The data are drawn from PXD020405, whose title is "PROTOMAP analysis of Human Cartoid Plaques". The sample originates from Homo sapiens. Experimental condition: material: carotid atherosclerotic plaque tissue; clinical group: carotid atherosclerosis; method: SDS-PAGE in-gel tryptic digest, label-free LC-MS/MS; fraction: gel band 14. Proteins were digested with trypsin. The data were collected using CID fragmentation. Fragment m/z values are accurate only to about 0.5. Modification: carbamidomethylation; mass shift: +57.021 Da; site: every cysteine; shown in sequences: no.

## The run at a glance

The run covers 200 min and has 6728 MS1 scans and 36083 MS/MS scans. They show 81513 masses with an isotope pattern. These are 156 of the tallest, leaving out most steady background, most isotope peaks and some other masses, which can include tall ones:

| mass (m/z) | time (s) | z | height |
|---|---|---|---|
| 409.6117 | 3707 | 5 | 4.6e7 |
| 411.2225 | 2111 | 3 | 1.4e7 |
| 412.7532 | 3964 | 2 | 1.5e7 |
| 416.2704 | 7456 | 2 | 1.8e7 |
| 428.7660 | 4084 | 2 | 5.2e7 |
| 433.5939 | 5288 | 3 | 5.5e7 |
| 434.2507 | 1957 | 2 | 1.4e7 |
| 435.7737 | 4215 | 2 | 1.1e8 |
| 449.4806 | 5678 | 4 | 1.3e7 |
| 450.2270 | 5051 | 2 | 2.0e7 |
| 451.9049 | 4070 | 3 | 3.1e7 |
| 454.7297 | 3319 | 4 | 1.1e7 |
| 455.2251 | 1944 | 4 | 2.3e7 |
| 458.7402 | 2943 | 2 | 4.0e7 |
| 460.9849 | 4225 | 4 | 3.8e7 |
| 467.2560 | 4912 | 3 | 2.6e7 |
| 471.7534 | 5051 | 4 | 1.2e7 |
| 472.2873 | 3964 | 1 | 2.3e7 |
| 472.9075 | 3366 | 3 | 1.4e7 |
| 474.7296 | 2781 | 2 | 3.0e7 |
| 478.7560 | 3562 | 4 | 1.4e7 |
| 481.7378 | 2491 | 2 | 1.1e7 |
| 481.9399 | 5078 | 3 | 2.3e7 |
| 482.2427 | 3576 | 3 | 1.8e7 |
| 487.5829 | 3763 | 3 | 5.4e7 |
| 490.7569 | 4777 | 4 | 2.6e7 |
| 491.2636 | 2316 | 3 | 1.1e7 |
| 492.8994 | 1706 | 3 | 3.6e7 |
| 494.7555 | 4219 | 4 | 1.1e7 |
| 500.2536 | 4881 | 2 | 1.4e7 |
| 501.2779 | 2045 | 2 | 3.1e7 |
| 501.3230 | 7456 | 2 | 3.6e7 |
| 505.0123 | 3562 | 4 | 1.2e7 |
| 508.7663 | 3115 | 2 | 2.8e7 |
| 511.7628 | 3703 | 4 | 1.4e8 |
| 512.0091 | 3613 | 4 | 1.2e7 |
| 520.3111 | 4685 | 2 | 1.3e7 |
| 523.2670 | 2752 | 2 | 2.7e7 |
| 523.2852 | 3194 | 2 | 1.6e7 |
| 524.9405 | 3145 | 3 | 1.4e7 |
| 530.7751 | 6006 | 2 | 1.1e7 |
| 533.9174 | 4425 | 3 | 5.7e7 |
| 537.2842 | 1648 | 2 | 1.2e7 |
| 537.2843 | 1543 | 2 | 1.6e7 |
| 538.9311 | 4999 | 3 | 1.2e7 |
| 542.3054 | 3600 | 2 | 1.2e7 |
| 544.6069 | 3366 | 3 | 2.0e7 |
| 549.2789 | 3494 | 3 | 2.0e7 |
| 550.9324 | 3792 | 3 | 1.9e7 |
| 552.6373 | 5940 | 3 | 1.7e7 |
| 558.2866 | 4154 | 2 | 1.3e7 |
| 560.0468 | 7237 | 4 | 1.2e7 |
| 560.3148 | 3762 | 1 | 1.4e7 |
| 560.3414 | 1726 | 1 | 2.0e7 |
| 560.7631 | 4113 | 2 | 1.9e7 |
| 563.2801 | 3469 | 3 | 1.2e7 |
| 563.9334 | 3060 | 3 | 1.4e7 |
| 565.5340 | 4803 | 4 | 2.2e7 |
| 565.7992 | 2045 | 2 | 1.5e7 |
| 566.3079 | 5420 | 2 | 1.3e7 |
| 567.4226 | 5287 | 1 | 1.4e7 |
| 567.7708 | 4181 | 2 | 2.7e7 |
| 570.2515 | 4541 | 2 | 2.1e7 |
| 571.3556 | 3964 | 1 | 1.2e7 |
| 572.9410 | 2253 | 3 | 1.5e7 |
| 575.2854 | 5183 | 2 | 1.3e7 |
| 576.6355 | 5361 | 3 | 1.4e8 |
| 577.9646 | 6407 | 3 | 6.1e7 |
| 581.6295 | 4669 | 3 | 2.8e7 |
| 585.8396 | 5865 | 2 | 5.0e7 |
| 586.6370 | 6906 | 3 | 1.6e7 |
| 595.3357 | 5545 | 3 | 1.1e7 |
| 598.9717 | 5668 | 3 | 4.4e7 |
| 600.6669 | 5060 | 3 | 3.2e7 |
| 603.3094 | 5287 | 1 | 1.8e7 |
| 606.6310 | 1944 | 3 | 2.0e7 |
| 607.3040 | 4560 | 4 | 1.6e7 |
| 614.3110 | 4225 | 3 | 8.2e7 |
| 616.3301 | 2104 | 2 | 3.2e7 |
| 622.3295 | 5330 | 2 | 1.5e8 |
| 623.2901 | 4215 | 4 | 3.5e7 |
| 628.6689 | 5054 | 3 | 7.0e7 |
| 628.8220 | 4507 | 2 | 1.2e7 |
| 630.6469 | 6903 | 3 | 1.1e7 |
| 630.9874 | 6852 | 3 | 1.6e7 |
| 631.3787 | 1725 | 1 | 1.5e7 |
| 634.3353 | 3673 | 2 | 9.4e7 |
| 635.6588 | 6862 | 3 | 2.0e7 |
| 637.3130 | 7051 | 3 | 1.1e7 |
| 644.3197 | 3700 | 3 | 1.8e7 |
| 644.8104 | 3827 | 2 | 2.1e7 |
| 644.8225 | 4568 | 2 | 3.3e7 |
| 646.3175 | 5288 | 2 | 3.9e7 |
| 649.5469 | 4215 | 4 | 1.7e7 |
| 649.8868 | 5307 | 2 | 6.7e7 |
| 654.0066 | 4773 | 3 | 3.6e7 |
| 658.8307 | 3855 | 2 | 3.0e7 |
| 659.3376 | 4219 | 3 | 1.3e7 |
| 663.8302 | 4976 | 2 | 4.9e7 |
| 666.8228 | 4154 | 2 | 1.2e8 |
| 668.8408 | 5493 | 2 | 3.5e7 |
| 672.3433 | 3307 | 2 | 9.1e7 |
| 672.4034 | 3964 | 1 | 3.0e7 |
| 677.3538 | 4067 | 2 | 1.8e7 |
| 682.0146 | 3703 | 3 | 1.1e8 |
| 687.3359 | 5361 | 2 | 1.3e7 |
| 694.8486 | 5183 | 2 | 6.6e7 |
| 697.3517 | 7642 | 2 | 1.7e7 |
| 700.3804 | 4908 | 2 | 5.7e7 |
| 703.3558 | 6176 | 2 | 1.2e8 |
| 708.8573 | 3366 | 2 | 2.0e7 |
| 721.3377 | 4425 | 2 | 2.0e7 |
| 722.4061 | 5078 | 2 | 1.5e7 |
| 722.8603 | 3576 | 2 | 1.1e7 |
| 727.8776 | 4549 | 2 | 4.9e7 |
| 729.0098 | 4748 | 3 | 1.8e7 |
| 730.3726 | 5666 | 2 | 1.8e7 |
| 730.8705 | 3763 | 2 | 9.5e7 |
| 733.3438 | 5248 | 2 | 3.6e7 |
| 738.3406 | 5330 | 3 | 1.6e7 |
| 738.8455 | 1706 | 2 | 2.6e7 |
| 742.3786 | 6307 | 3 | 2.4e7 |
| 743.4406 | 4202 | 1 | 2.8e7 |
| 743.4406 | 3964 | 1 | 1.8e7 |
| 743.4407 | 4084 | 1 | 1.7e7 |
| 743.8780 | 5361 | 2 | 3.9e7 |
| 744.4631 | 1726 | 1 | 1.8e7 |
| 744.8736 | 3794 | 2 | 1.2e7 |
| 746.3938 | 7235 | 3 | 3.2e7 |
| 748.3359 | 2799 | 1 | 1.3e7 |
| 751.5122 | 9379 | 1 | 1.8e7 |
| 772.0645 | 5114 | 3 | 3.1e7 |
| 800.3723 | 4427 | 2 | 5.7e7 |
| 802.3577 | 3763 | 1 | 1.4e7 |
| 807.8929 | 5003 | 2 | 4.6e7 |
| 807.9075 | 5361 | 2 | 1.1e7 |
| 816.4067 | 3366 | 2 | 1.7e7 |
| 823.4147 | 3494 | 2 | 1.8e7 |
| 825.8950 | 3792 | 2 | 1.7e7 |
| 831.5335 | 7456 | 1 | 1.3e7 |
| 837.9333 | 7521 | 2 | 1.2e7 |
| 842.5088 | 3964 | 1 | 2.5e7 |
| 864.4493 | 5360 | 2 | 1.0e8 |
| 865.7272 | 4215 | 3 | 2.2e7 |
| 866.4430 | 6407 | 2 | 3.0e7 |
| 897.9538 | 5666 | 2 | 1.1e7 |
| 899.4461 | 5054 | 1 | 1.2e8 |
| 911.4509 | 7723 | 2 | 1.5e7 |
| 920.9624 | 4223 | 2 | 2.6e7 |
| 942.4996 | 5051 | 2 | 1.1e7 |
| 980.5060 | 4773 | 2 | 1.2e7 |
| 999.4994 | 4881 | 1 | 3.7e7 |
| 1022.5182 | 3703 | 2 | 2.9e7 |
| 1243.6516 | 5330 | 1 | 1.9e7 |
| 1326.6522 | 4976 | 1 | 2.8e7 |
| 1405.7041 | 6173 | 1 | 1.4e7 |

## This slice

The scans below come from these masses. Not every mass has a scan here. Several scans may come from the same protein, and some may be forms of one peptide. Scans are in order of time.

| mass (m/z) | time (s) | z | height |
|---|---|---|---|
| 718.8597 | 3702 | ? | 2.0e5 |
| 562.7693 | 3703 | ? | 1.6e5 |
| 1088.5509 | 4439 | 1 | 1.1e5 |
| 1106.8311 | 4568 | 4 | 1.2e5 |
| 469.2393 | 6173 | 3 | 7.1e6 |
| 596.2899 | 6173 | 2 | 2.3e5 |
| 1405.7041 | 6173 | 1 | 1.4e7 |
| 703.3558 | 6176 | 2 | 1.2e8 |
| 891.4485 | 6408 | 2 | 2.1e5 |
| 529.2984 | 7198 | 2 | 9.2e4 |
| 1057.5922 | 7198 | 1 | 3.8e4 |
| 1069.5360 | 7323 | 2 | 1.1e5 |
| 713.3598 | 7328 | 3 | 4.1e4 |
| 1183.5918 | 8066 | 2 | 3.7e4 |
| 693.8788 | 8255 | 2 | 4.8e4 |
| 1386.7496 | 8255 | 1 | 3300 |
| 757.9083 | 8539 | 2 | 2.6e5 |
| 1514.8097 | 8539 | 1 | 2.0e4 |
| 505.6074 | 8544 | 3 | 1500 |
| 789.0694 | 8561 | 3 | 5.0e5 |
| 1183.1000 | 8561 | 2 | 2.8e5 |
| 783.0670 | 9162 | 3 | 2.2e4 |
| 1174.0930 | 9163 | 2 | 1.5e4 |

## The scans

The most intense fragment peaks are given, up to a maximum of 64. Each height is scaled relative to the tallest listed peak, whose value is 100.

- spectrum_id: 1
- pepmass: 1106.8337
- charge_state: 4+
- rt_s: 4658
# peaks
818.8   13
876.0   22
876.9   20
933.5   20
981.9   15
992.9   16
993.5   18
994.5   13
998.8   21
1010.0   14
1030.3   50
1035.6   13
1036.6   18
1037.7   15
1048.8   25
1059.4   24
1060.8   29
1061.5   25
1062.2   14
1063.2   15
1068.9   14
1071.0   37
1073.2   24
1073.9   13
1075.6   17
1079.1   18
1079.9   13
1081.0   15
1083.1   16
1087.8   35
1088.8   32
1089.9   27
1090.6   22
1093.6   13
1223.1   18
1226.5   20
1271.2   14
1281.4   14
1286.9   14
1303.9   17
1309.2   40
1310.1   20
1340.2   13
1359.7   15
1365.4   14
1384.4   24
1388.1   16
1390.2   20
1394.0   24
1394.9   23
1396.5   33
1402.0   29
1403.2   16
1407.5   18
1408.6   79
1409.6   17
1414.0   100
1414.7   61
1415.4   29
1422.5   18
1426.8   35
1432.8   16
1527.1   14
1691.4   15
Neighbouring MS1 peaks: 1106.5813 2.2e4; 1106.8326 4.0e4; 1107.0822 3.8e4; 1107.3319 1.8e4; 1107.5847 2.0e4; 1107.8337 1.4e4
Putative IDs: no reliable match

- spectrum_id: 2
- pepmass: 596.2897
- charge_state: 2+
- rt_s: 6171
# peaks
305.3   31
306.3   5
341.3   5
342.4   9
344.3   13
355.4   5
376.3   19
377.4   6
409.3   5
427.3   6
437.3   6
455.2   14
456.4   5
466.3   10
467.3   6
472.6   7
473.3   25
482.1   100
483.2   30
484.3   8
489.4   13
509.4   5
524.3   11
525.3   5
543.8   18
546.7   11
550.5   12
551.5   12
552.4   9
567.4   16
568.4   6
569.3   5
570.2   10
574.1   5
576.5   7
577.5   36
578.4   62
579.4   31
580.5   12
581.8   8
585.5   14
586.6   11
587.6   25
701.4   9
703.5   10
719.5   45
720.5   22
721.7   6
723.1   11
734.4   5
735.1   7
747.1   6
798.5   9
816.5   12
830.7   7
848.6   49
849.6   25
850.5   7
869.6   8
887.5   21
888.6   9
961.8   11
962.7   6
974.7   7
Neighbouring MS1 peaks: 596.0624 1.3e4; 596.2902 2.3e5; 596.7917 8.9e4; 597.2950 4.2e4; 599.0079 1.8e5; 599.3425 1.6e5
Putative IDs:
1. DDLEETLASAK (secure)
Assigned peaks:
| m/z | ion |
|---|---|
| 305.3 | y3 |
| 344.3 | b3 |
| 376.3 | y4 |
| 377.4 | y4 13C |
| 455.2 | b4-H2O |
| 456.4 | b4-H2O 13C |
| 473.3 | b4 |
| 489.4 | y5 |
| 587.6 | parent-H2O^2+ |
| 703.5 | b6 |
| 719.5 | y7 |
| 720.5 | y7 13C |
| 798.5 | b7-H2O |
| 816.5 | b7 |
| 848.6 | y8 |
| 849.6 | y8 13C |
| 869.6 | b8-H2O |
| 887.5 | b8 |
| 888.6 | b8 13C |
| 974.7 | b9 |

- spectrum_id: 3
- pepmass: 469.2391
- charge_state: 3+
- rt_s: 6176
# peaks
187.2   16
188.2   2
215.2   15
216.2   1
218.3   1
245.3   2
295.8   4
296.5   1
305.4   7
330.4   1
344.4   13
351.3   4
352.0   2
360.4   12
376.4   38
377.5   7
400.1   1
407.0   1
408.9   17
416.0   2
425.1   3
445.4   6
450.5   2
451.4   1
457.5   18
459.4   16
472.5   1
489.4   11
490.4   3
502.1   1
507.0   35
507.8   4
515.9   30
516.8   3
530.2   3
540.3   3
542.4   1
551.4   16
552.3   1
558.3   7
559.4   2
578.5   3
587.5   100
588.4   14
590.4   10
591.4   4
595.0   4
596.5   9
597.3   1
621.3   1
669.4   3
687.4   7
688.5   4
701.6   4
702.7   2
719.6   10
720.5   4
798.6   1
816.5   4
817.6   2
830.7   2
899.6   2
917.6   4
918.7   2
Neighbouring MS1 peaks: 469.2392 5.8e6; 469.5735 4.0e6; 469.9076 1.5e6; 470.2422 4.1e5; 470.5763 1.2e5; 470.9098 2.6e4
Compared with scan 2, this peptide measures about 214.13 Da heavier. The two peak together, so the shorter may have broken off the longer in the ion source. The peaks in common include scan 2's y3, y4, y5 and y7. Shifted by that mass: that scan's b3 to 558.3 (b5 here), b4 to 687.4 (b6 here), b6 to 917.6 (b8 here).
Putative IDs:
1. TIDDLEETLASAK (secure)
Assigned peaks:
| m/z | ion |
|---|---|
| 187.2 | a2 |
| 215.2 | b2 |
| 295.8 | y6^2+ |
| 305.4 | y3 |
| 344.4 | b6^2+ |
| 360.4 | y7^2+ |
| 376.4 | y4 |
| 377.5 | y4 13C |
| 408.9 | b7^2+ |
| 425.1 | y8^2+ |
| 445.4 | b4 |
| 459.4 | b8^2+ |
| 489.4 | y5 |
| 490.4 | y5 13C |
| 507.0 | b9-H2O^2+ |
| 515.9 | b9^2+ |
| 540.3 | b5-H2O |
| 551.4 | b10^2+ |
| 558.3 | b5 |
| 559.4 | b5 13C |
| 587.5 | y11-H2O^2+ |
| 590.4 | y6 |
| 591.4 | y6 13C |
| 595.0 | b11^2+ |
| 596.5 | y11^2+ |
| 669.4 | b6-H2O |
| 687.4 | b6 |
| 688.5 | b6 13C |
| 719.6 | y7 |
| 720.5 | y7 13C |
| 816.5 | b7 |
| 817.6 | b7 13C |
| 917.6 | b8 |
| 918.7 | b8 13C |

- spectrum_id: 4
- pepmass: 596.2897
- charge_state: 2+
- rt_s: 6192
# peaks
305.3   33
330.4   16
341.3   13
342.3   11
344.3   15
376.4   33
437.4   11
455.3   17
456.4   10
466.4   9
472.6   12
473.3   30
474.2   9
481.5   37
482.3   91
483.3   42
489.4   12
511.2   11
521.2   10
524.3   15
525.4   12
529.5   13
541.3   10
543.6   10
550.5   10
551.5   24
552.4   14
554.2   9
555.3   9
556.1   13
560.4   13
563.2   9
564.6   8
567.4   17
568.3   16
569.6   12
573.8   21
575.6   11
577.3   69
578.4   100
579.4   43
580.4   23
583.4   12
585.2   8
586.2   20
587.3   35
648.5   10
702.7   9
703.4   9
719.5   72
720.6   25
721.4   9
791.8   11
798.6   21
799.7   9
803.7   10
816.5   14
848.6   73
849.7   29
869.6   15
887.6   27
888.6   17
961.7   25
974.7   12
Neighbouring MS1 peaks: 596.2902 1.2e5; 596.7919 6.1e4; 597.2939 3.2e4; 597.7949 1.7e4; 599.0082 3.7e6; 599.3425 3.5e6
Same precursor as scan 2 and at about the same time. The peaks in common include scan 2's b7, b8, b9, y3, y4, y5, y7 and y8.
Putative IDs:
1. DDLEETLASAK (secure)
Assigned peaks:
| m/z | ion |
|---|---|
| 305.3 | y3 |
| 344.3 | b3 |
| 376.4 | y4 |
| 455.3 | b4-H2O |
| 473.3 | b4 |
| 474.2 | b4 13C |
| 481.5 | y9^2+ |
| 489.4 | y5 |
| 587.3 | parent-H2O^2+ |
| 703.4 | b6 |
| 719.5 | y7 |
| 720.6 | y7 13C |
| 816.5 | b7 |
| 848.6 | y8 |
| 849.7 | y8 13C |
| 887.6 | b8 |
| 888.6 | b8 13C |
| 961.7 | y9 |
| 974.7 | b9 |

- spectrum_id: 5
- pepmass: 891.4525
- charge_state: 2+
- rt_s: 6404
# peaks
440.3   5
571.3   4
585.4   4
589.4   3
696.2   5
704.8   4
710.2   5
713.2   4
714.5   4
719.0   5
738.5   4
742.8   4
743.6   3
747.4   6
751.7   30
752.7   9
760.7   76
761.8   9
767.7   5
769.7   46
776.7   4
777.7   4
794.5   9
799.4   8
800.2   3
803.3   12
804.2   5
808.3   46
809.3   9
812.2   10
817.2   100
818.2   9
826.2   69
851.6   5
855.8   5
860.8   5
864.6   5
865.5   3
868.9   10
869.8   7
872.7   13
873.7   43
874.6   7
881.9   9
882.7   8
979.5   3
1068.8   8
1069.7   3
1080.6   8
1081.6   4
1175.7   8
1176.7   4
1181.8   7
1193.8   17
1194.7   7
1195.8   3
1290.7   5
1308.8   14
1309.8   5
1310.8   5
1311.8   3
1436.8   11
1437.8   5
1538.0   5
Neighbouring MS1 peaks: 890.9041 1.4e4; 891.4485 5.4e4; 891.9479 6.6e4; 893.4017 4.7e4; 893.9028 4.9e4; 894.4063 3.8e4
Putative IDs:
1. EENVEIHQTLDQTLL (secure)
Assigned peaks:
| m/z | ion |
|---|---|
| 589.4 | y5 |
| 714.5 | b6 |
| 760.7 | b13-H2O^2+ |
| 769.7 | b13^2+ |
| 803.3 | y7 |
| 804.2 | y7 13C |
| 817.2 | b14-H2O^2+ |
| 826.2 | b14^2+ |
| 851.6 | b7 |
| 979.5 | b8 |
| 1068.8 | y9 |
| 1069.7 | y9 13C |
| 1080.6 | b9 |
| 1081.6 | b9 13C |
| 1175.7 | b10-H2O |
| 1181.8 | y10 |
| 1193.8 | b10 |
| 1194.7 | b10 13C |
| 1290.7 | b11-H2O |
| 1308.8 | b11 |
| 1309.8 | b11 13C |
| 1310.8 | y11 |
| 1311.8 | y11 13C |
| 1436.8 | b12 |
| 1437.8 | b12 13C |
| 1538.0 | b13 |

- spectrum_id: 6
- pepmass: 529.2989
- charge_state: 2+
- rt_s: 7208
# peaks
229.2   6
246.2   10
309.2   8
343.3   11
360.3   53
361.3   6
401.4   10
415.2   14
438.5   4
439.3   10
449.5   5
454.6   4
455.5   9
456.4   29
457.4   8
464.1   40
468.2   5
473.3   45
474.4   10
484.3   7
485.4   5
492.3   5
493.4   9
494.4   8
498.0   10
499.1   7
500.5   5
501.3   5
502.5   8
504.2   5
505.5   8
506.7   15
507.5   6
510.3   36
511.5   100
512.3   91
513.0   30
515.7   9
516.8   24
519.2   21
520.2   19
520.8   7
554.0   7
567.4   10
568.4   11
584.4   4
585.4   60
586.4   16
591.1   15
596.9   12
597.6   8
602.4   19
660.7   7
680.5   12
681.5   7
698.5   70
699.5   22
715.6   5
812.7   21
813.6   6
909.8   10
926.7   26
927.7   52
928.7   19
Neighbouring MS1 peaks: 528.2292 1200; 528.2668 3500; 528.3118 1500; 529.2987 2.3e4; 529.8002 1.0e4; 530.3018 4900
Putative IDs:
1. QTLLELNNL (secure)
Assigned peaks:
| m/z | ion |
|---|---|
| 229.2 | y2-NH3 |
| 246.2 | y2 |
| 343.3 | b3 |
| 360.3 | y3 |
| 361.3 | y3 13C |
| 438.5 | b4-H2O |
| 439.3 | b4-NH3 |
| 456.4 | b4 |
| 457.4 | b4 13C |
| 473.3 | y4 |
| 474.4 | y4 13C |
| 567.4 | b5-H2O |
| 568.4 | b5-NH3 |
| 584.4 | y5-H2O |
| 585.4 | b5 |
| 586.4 | b5 13C |
| 602.4 | y5 |
| 680.5 | b6-H2O |
| 698.5 | b6 |
| 699.5 | b6 13C |
| 715.6 | y6 |
| 812.7 | b7 |
| 813.6 | b7 13C |
| 926.7 | b8 |

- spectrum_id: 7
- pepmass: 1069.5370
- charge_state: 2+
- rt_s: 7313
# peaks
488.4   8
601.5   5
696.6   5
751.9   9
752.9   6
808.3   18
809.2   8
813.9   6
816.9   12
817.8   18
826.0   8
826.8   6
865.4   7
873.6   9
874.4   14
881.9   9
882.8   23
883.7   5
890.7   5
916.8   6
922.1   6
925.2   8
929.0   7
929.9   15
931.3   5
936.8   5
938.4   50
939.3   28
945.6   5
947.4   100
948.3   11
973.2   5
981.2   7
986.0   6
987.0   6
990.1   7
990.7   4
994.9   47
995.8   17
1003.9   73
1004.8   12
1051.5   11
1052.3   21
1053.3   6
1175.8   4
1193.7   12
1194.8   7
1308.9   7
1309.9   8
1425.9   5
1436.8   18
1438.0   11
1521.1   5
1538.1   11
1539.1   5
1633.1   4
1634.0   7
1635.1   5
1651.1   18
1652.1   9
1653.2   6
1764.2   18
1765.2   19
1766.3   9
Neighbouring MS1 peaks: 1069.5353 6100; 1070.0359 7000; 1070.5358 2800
Relative to scan 5, the neutral mass is about 356.17 Da heavier. The peaks in common include that scan's b10, b11 and b12. Shifted by that mass, divided by the ion's charge: scan 5's b13^2+ to 947.4 (b16^2+ here), b14^2+ to 1003.9 (b17^2+ here), y5 to 945.6 (y8 here), y10 to 1538.1 (y13 here).
Putative IDs:
1. EENVEIHQTLDQTLLELN (secure)
Assigned peaks:
| m/z | ion |
|---|---|
| 488.4 | y4 |
| 696.6 | b6-H2O |
| 882.8 | b15^2+ |
| 938.4 | b16-H2O^2+ |
| 945.6 | y8 |
| 947.4 | b16^2+ |
| 994.9 | b17-H2O^2+ |
| 1003.9 | b17^2+ |
| 1175.8 | b10-H2O |
| 1193.7 | b10 |
| 1194.8 | b10 13C |
| 1308.9 | b11 |
| 1436.8 | b12 |
| 1438.0 | b12 13C |
| 1538.1 | y13 |
| 1539.1 | y13 13C |
| 1633.1 | b14-H2O |
| 1634.0 | b14-NH3 |
| 1635.1 | b14-NH3 13C |
| 1651.1 | b14 |
| 1652.1 | b14 13C |
| 1764.2 | b15 |
| 1765.2 | b15 13C |

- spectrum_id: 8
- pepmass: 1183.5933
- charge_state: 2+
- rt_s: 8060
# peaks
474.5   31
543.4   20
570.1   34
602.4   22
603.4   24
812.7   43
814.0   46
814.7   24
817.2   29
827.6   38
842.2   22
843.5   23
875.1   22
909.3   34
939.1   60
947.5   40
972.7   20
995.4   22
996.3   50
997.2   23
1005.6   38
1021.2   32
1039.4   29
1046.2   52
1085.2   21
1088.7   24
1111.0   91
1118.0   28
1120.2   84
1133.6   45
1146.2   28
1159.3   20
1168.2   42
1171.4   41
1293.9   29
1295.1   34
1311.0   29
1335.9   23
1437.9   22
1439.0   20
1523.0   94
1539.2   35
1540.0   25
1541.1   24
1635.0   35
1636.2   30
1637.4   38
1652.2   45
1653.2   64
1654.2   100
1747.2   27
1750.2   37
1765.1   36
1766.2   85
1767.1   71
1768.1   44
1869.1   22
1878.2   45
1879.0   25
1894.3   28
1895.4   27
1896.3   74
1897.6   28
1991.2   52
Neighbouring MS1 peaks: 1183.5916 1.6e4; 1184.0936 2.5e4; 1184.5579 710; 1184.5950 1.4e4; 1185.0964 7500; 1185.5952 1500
Putative IDs: unassigned

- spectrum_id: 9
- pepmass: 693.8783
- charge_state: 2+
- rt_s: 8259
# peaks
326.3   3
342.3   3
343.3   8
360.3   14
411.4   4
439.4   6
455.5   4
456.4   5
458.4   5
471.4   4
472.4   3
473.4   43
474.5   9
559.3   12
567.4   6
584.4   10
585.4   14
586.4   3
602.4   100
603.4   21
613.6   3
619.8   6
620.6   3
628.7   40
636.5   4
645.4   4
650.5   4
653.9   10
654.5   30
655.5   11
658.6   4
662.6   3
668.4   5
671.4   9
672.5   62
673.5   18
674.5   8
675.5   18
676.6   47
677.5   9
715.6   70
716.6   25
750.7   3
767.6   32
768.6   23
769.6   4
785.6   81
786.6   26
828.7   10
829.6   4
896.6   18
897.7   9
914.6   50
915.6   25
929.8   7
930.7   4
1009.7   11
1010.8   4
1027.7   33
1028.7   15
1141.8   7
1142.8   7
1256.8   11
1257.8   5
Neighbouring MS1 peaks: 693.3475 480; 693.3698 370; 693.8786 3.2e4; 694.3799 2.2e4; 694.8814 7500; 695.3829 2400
Against scan 6, the neutral mass is about 329.16 Da heavier. Shared peaks include scan 6's y3, y4, y5 and y6. Moved by the same mass: scan 6's b3 to 672.5 (b6 here), b4 to 785.6 (b7 here), b5 to 914.6 (b8 here), b6 to 1027.7 (b9 here), b7 to 1141.8 (b10 here).
Putative IDs:
1. TLDQTLLELNNL (secure)
Assigned peaks:
| m/z | ion |
|---|---|
| 342.3 | y3-H2O |
| 343.3 | y3-NH3 |
| 360.3 | y3 |
| 456.4 | y4-NH3 |
| 458.4 | b4 |
| 473.4 | y4 |
| 474.5 | y4 13C |
| 559.3 | b5 |
| 584.4 | y5-H2O |
| 585.4 | y5-NH3 |
| 586.4 | y5-NH3 13C |
| 602.4 | y5 |
| 603.4 | y5 13C |
| 654.5 | b6-H2O |
| 655.5 | b6-H2O 13C |
| 672.5 | b6 |
| 673.5 | b6 13C |
| 715.6 | y6 |
| 716.6 | y6 13C |
| 767.6 | b7-H2O |
| 785.6 | b7 |
| 786.6 | b7 13C |
| 828.7 | y7 |
| 829.6 | y7 13C |
| 896.6 | b8-H2O |
| 897.7 | b8-H2O 13C |
| 914.6 | b8 |
| 915.6 | b8 13C |
| 929.8 | y8 |
| 930.7 | y8 13C |
| 1009.7 | b9-H2O |
| 1010.8 | b9-H2O 13C |
| 1027.7 | b9 |
| 1028.7 | b9 13C |
| 1141.8 | b10 |

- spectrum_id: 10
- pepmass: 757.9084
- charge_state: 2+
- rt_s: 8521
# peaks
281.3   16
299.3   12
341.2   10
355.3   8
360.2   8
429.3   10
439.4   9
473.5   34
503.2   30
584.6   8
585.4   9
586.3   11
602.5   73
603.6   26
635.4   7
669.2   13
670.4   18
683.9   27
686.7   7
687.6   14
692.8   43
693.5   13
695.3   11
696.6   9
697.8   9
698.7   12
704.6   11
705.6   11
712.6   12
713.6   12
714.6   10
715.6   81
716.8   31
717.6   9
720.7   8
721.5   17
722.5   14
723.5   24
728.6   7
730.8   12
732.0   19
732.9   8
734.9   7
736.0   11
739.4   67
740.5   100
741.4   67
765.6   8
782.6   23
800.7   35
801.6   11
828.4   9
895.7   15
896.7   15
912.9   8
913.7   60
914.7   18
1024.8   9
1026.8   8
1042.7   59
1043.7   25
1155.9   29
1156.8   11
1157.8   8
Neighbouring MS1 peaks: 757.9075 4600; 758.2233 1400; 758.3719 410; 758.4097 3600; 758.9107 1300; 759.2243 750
Relative to scan 9, the neutral mass is about 128.06 Da heavier. Recurring here: scan 9's y3, y4, y5 and y6. Shifted by that mass: scan 9's b4 to 586.3 (b5 here), b5 to 687.6 (b6 here), b6 to 800.7 (b7 here), b7 to 913.7 (b8 here), b8 to 1042.7 (b9 here).
Putative IDs:
1. QTLDQTLLELNNL (secure)
Assigned peaks:
| m/z | ion |
|---|---|
| 360.2 | y3 |
| 473.5 | y4 |
| 584.6 | y5-H2O |
| 585.4 | y5-NH3 |
| 586.3 | b5 |
| 602.5 | y5 |
| 603.6 | y5 13C |
| 670.4 | b6-NH3 |
| 687.6 | b6 |
| 715.6 | y6 |
| 782.6 | b7-H2O |
| 800.7 | b7 |
| 801.6 | b7 13C |
| 895.7 | b8-H2O |
| 896.7 | b8-NH3 |
| 913.7 | b8 |
| 914.7 | b8 13C |
| 1024.8 | b9-H2O |
| 1042.7 | b9 |
| 1043.7 | b9 13C |
| 1155.9 | b10 |
| 1156.8 | b10 13C |

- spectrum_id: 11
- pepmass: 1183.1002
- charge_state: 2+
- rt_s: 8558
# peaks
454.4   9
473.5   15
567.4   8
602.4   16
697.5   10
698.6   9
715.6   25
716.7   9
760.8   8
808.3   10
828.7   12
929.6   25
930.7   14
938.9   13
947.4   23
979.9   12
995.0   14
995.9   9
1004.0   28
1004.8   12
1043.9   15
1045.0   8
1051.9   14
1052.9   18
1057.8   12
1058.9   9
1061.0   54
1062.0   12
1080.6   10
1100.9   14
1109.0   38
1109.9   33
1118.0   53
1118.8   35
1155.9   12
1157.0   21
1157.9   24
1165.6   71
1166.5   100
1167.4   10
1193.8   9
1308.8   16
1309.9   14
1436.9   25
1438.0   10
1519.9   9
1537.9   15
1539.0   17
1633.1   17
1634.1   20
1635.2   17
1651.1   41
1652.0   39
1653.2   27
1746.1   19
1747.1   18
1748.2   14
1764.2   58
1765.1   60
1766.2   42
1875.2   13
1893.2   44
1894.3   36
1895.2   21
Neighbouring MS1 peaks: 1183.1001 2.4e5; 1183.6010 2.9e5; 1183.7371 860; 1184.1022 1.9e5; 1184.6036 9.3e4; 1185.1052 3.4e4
Against scan 7, this peptide measures about 227.13 Da heavier. Shared peaks include that scan's b10, b11, b12, b14, b15, b16^2+ and b17^2+. Shifted by that mass: that scan's y4 to 715.6 (y6 here).
Putative IDs:
1. EENVEIHQTLDQTLLELNNL (secure)
Assigned peaks:
| m/z | ion |
|---|---|
| 454.4 | b4-H2O |
| 473.5 | y4 |
| 602.4 | y5 |
| 697.5 | b6-NH3 |
| 715.6 | y6 |
| 716.7 | y6 13C |
| 828.7 | y7 |
| 929.6 | y8 |
| 930.7 | y8 13C |
| 947.4 | b16^2+ |
| 1004.0 | b17^2+ |
| 1057.8 | y9 |
| 1058.9 | y9 13C |
| 1061.0 | b18^2+ |
| 1080.6 | b9 |
| 1118.0 | b19^2+ |
| 1155.9 | y10-NH3 |
| 1193.8 | b10 |
| 1308.8 | b11 |
| 1309.9 | b11 13C |
| 1436.9 | b12 |
| 1438.0 | b12 13C |
| 1519.9 | b13-H2O |
| 1537.9 | b13 |
| 1539.0 | b13 13C |
| 1633.1 | b14-H2O |
| 1634.1 | b14-NH3 or y14-H2O |
| 1651.1 | b14 |
| 1746.1 | b15-H2O |
| 1764.2 | b15 |
| 1875.2 | b16-H2O |
| 1893.2 | b16 |
| 1894.3 | y16 |
| 1895.2 | y16 13C |

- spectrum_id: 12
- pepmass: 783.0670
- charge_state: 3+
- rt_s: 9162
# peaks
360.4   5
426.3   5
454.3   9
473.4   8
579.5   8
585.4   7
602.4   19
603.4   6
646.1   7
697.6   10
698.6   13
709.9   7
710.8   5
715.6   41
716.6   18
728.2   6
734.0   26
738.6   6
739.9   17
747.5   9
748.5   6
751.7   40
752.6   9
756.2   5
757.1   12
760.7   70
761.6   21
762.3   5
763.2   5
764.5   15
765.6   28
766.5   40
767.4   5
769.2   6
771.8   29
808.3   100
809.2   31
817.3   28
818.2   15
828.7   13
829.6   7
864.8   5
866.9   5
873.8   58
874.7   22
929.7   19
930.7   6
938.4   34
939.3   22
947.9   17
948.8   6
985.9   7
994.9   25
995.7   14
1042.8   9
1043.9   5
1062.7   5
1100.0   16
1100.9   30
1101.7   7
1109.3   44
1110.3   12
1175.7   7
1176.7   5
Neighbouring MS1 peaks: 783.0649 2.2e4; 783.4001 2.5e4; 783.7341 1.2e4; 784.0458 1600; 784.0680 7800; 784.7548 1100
Putative IDs:
1. EE[-18.0106]NVEIHQTLDQTLLELNNL (outside chance)
2. E[-18.0106]ENVEIHQTLDQTLLELNNL (outside chance)
3. EENVE[-18.0106]IHQTLDQTLLELNNL (outside chance)
4. EENVEIHQT[-18.0106]LDQTLLELNNL (outside chance)
Assigned peaks for the leading candidate:
| m/z | ion |
|---|---|
| 360.4 | y3 |
| 454.3 | b4 |
| 473.4 | y4 |
| 585.4 | y5-NH3 |
| 602.4 | y5 |
| 603.4 | y5 13C |
| 646.1 | b11^2+ |
| 697.6 | y6-H2O |
| 698.6 | y6-NH3 |
| 709.9 | b12^2+ |
| 715.6 | y6 |
| 716.6 | y6 13C |
| 751.7 | b13-H2O^2+ |
| 760.7 | b13^2+ |
| 808.3 | b14-H2O^2+ |
| 817.3 | b14^2+ |
| 828.7 | y7 |
| 829.6 | y7 13C |
| 873.8 | b15^2+ |
| 929.7 | y8 |
| 930.7 | y8 13C |
| 938.4 | b16^2+ |
| 947.9 | y16^2+ |
| 994.9 | b17^2+ |
| 1042.8 | b18-H2O^2+ |
| 1062.7 | b9 |
| 1175.7 | b10 |
| 1176.7 | b10 13C |

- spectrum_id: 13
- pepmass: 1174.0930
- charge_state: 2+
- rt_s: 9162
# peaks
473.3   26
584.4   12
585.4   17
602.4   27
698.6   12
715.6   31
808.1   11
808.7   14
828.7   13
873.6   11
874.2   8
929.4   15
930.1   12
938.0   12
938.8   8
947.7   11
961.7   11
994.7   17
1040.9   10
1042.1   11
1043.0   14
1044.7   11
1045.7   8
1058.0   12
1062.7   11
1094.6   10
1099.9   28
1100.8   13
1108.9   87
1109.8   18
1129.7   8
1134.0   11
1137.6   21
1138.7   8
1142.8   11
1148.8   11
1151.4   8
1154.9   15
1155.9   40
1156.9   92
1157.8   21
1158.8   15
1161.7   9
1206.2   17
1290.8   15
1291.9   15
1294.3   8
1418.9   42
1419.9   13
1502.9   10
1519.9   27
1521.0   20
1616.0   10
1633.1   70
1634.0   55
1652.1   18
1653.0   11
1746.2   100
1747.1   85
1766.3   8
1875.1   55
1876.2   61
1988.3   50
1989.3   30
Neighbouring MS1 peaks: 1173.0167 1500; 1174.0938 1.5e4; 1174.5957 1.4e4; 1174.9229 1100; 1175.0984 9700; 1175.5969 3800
Putative IDs:
1. EENVEIHQT[-18.0106]LDQTLLELNNL (outside chance)
2. EENVE[-18.0106]IHQTLDQTLLELNNL (outside chance)
3. EENVEIHQTLD[-18.0106]QTLLELNNL (outside chance)
4. EE[-18.0106]NVEIHQTLDQTLLELNNL (outside chance)
Assigned peaks for the leading candidate:
| m/z | ion |
|---|---|
| 473.3 | y4 |
| 584.4 | b5-NH3 |
| 585.4 | y5-NH3 |
| 602.4 | y5 |
| 698.6 | y6-NH3 |
| 715.6 | y6 |
| 828.7 | y7 |
| 874.2 | y15^2+ |
| 961.7 | b8-H2O |
| 994.7 | b17^2+ |
| 1044.7 | b9-H2O |
| 1062.7 | b9 |
| 1108.9 | b19^2+ |
| 1290.8 | b11 |
| 1291.9 | b11 13C |
| 1418.9 | b12 |
| 1419.9 | b12 13C |
| 1502.9 | b13-NH3 |
| 1519.9 | b13 |
| 1521.0 | b13 13C |
| 1616.0 | b14-NH3 |
| 1633.1 | b14 |
| 1634.0 | y14 |
| 1746.2 | b15 |
| 1747.1 | y15 |
| 1875.1 | b16 |
| 1988.3 | b17 |
| 1989.3 | b17 13C |

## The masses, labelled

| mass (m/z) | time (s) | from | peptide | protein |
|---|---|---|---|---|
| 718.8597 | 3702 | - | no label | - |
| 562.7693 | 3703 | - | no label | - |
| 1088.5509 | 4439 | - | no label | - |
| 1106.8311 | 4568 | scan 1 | no label | - |
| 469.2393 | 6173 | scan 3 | TIDDLEETLASAK | TPM2 (or a close relative) |
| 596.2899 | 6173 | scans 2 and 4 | DDLEETLASAK | TPM2 (or a close relative) |
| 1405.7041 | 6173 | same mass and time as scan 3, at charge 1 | TIDDLEETLASAK | TPM2 (or a close relative) |
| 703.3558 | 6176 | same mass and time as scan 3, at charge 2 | TIDDLEETLASAK | TPM2 (or a close relative) |
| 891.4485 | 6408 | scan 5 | EENVEIHQTLDQTLL | TPM2 (or a close relative) |
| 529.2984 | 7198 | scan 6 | QTLLELNNL | TPM2 (or a close relative) |
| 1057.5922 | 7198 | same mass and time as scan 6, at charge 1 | QTLLELNNL | TPM2 (or a close relative) |
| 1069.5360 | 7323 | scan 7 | EENVEIHQTLDQTLLELN | TPM2 (or a close relative) |
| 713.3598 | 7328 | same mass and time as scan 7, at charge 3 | EENVEIHQTLDQTLLELN | TPM2 (or a close relative) |
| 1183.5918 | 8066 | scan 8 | no label | - |
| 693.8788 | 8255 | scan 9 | TLDQTLLELNNL | TPM2 (or a close relative) |
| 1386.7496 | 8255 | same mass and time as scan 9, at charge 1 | TLDQTLLELNNL | TPM2 (or a close relative) |
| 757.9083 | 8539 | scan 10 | QTLDQTLLELNNL | TPM2 (or a close relative) |
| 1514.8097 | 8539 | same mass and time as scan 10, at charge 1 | QTLDQTLLELNNL | TPM2 (or a close relative) |
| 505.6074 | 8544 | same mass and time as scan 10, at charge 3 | QTLDQTLLELNNL | TPM2 (or a close relative) |
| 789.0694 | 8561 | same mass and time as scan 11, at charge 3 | EENVEIHQTLDQTLLELNNL | TPM2 (or a close relative) |
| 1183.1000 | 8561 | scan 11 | EENVEIHQTLDQTLLELNNL | TPM2 (or a close relative) |
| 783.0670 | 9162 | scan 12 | EE[-18.0106]NVEIHQTLDQTLLELNNL (only a guess) | TPM2 (or a close relative), if the peptide is right |
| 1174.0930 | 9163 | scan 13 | EENVEIHQT[-18.0106]LDQTLLELNNL (only a guess) | TPM2 (or a close relative), if the peptide is right |

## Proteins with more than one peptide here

- Scans 2, 3, 4, 5, 6, 7, 9, 10 and 11: 8 peptides of Isoform 2 of Tropomyosin beta chain (TPM2, P07951-2). These scans cover residues 252-284 of its 284 residues. Each could also come from a close relative. Scans 12 and 13 may belong here too.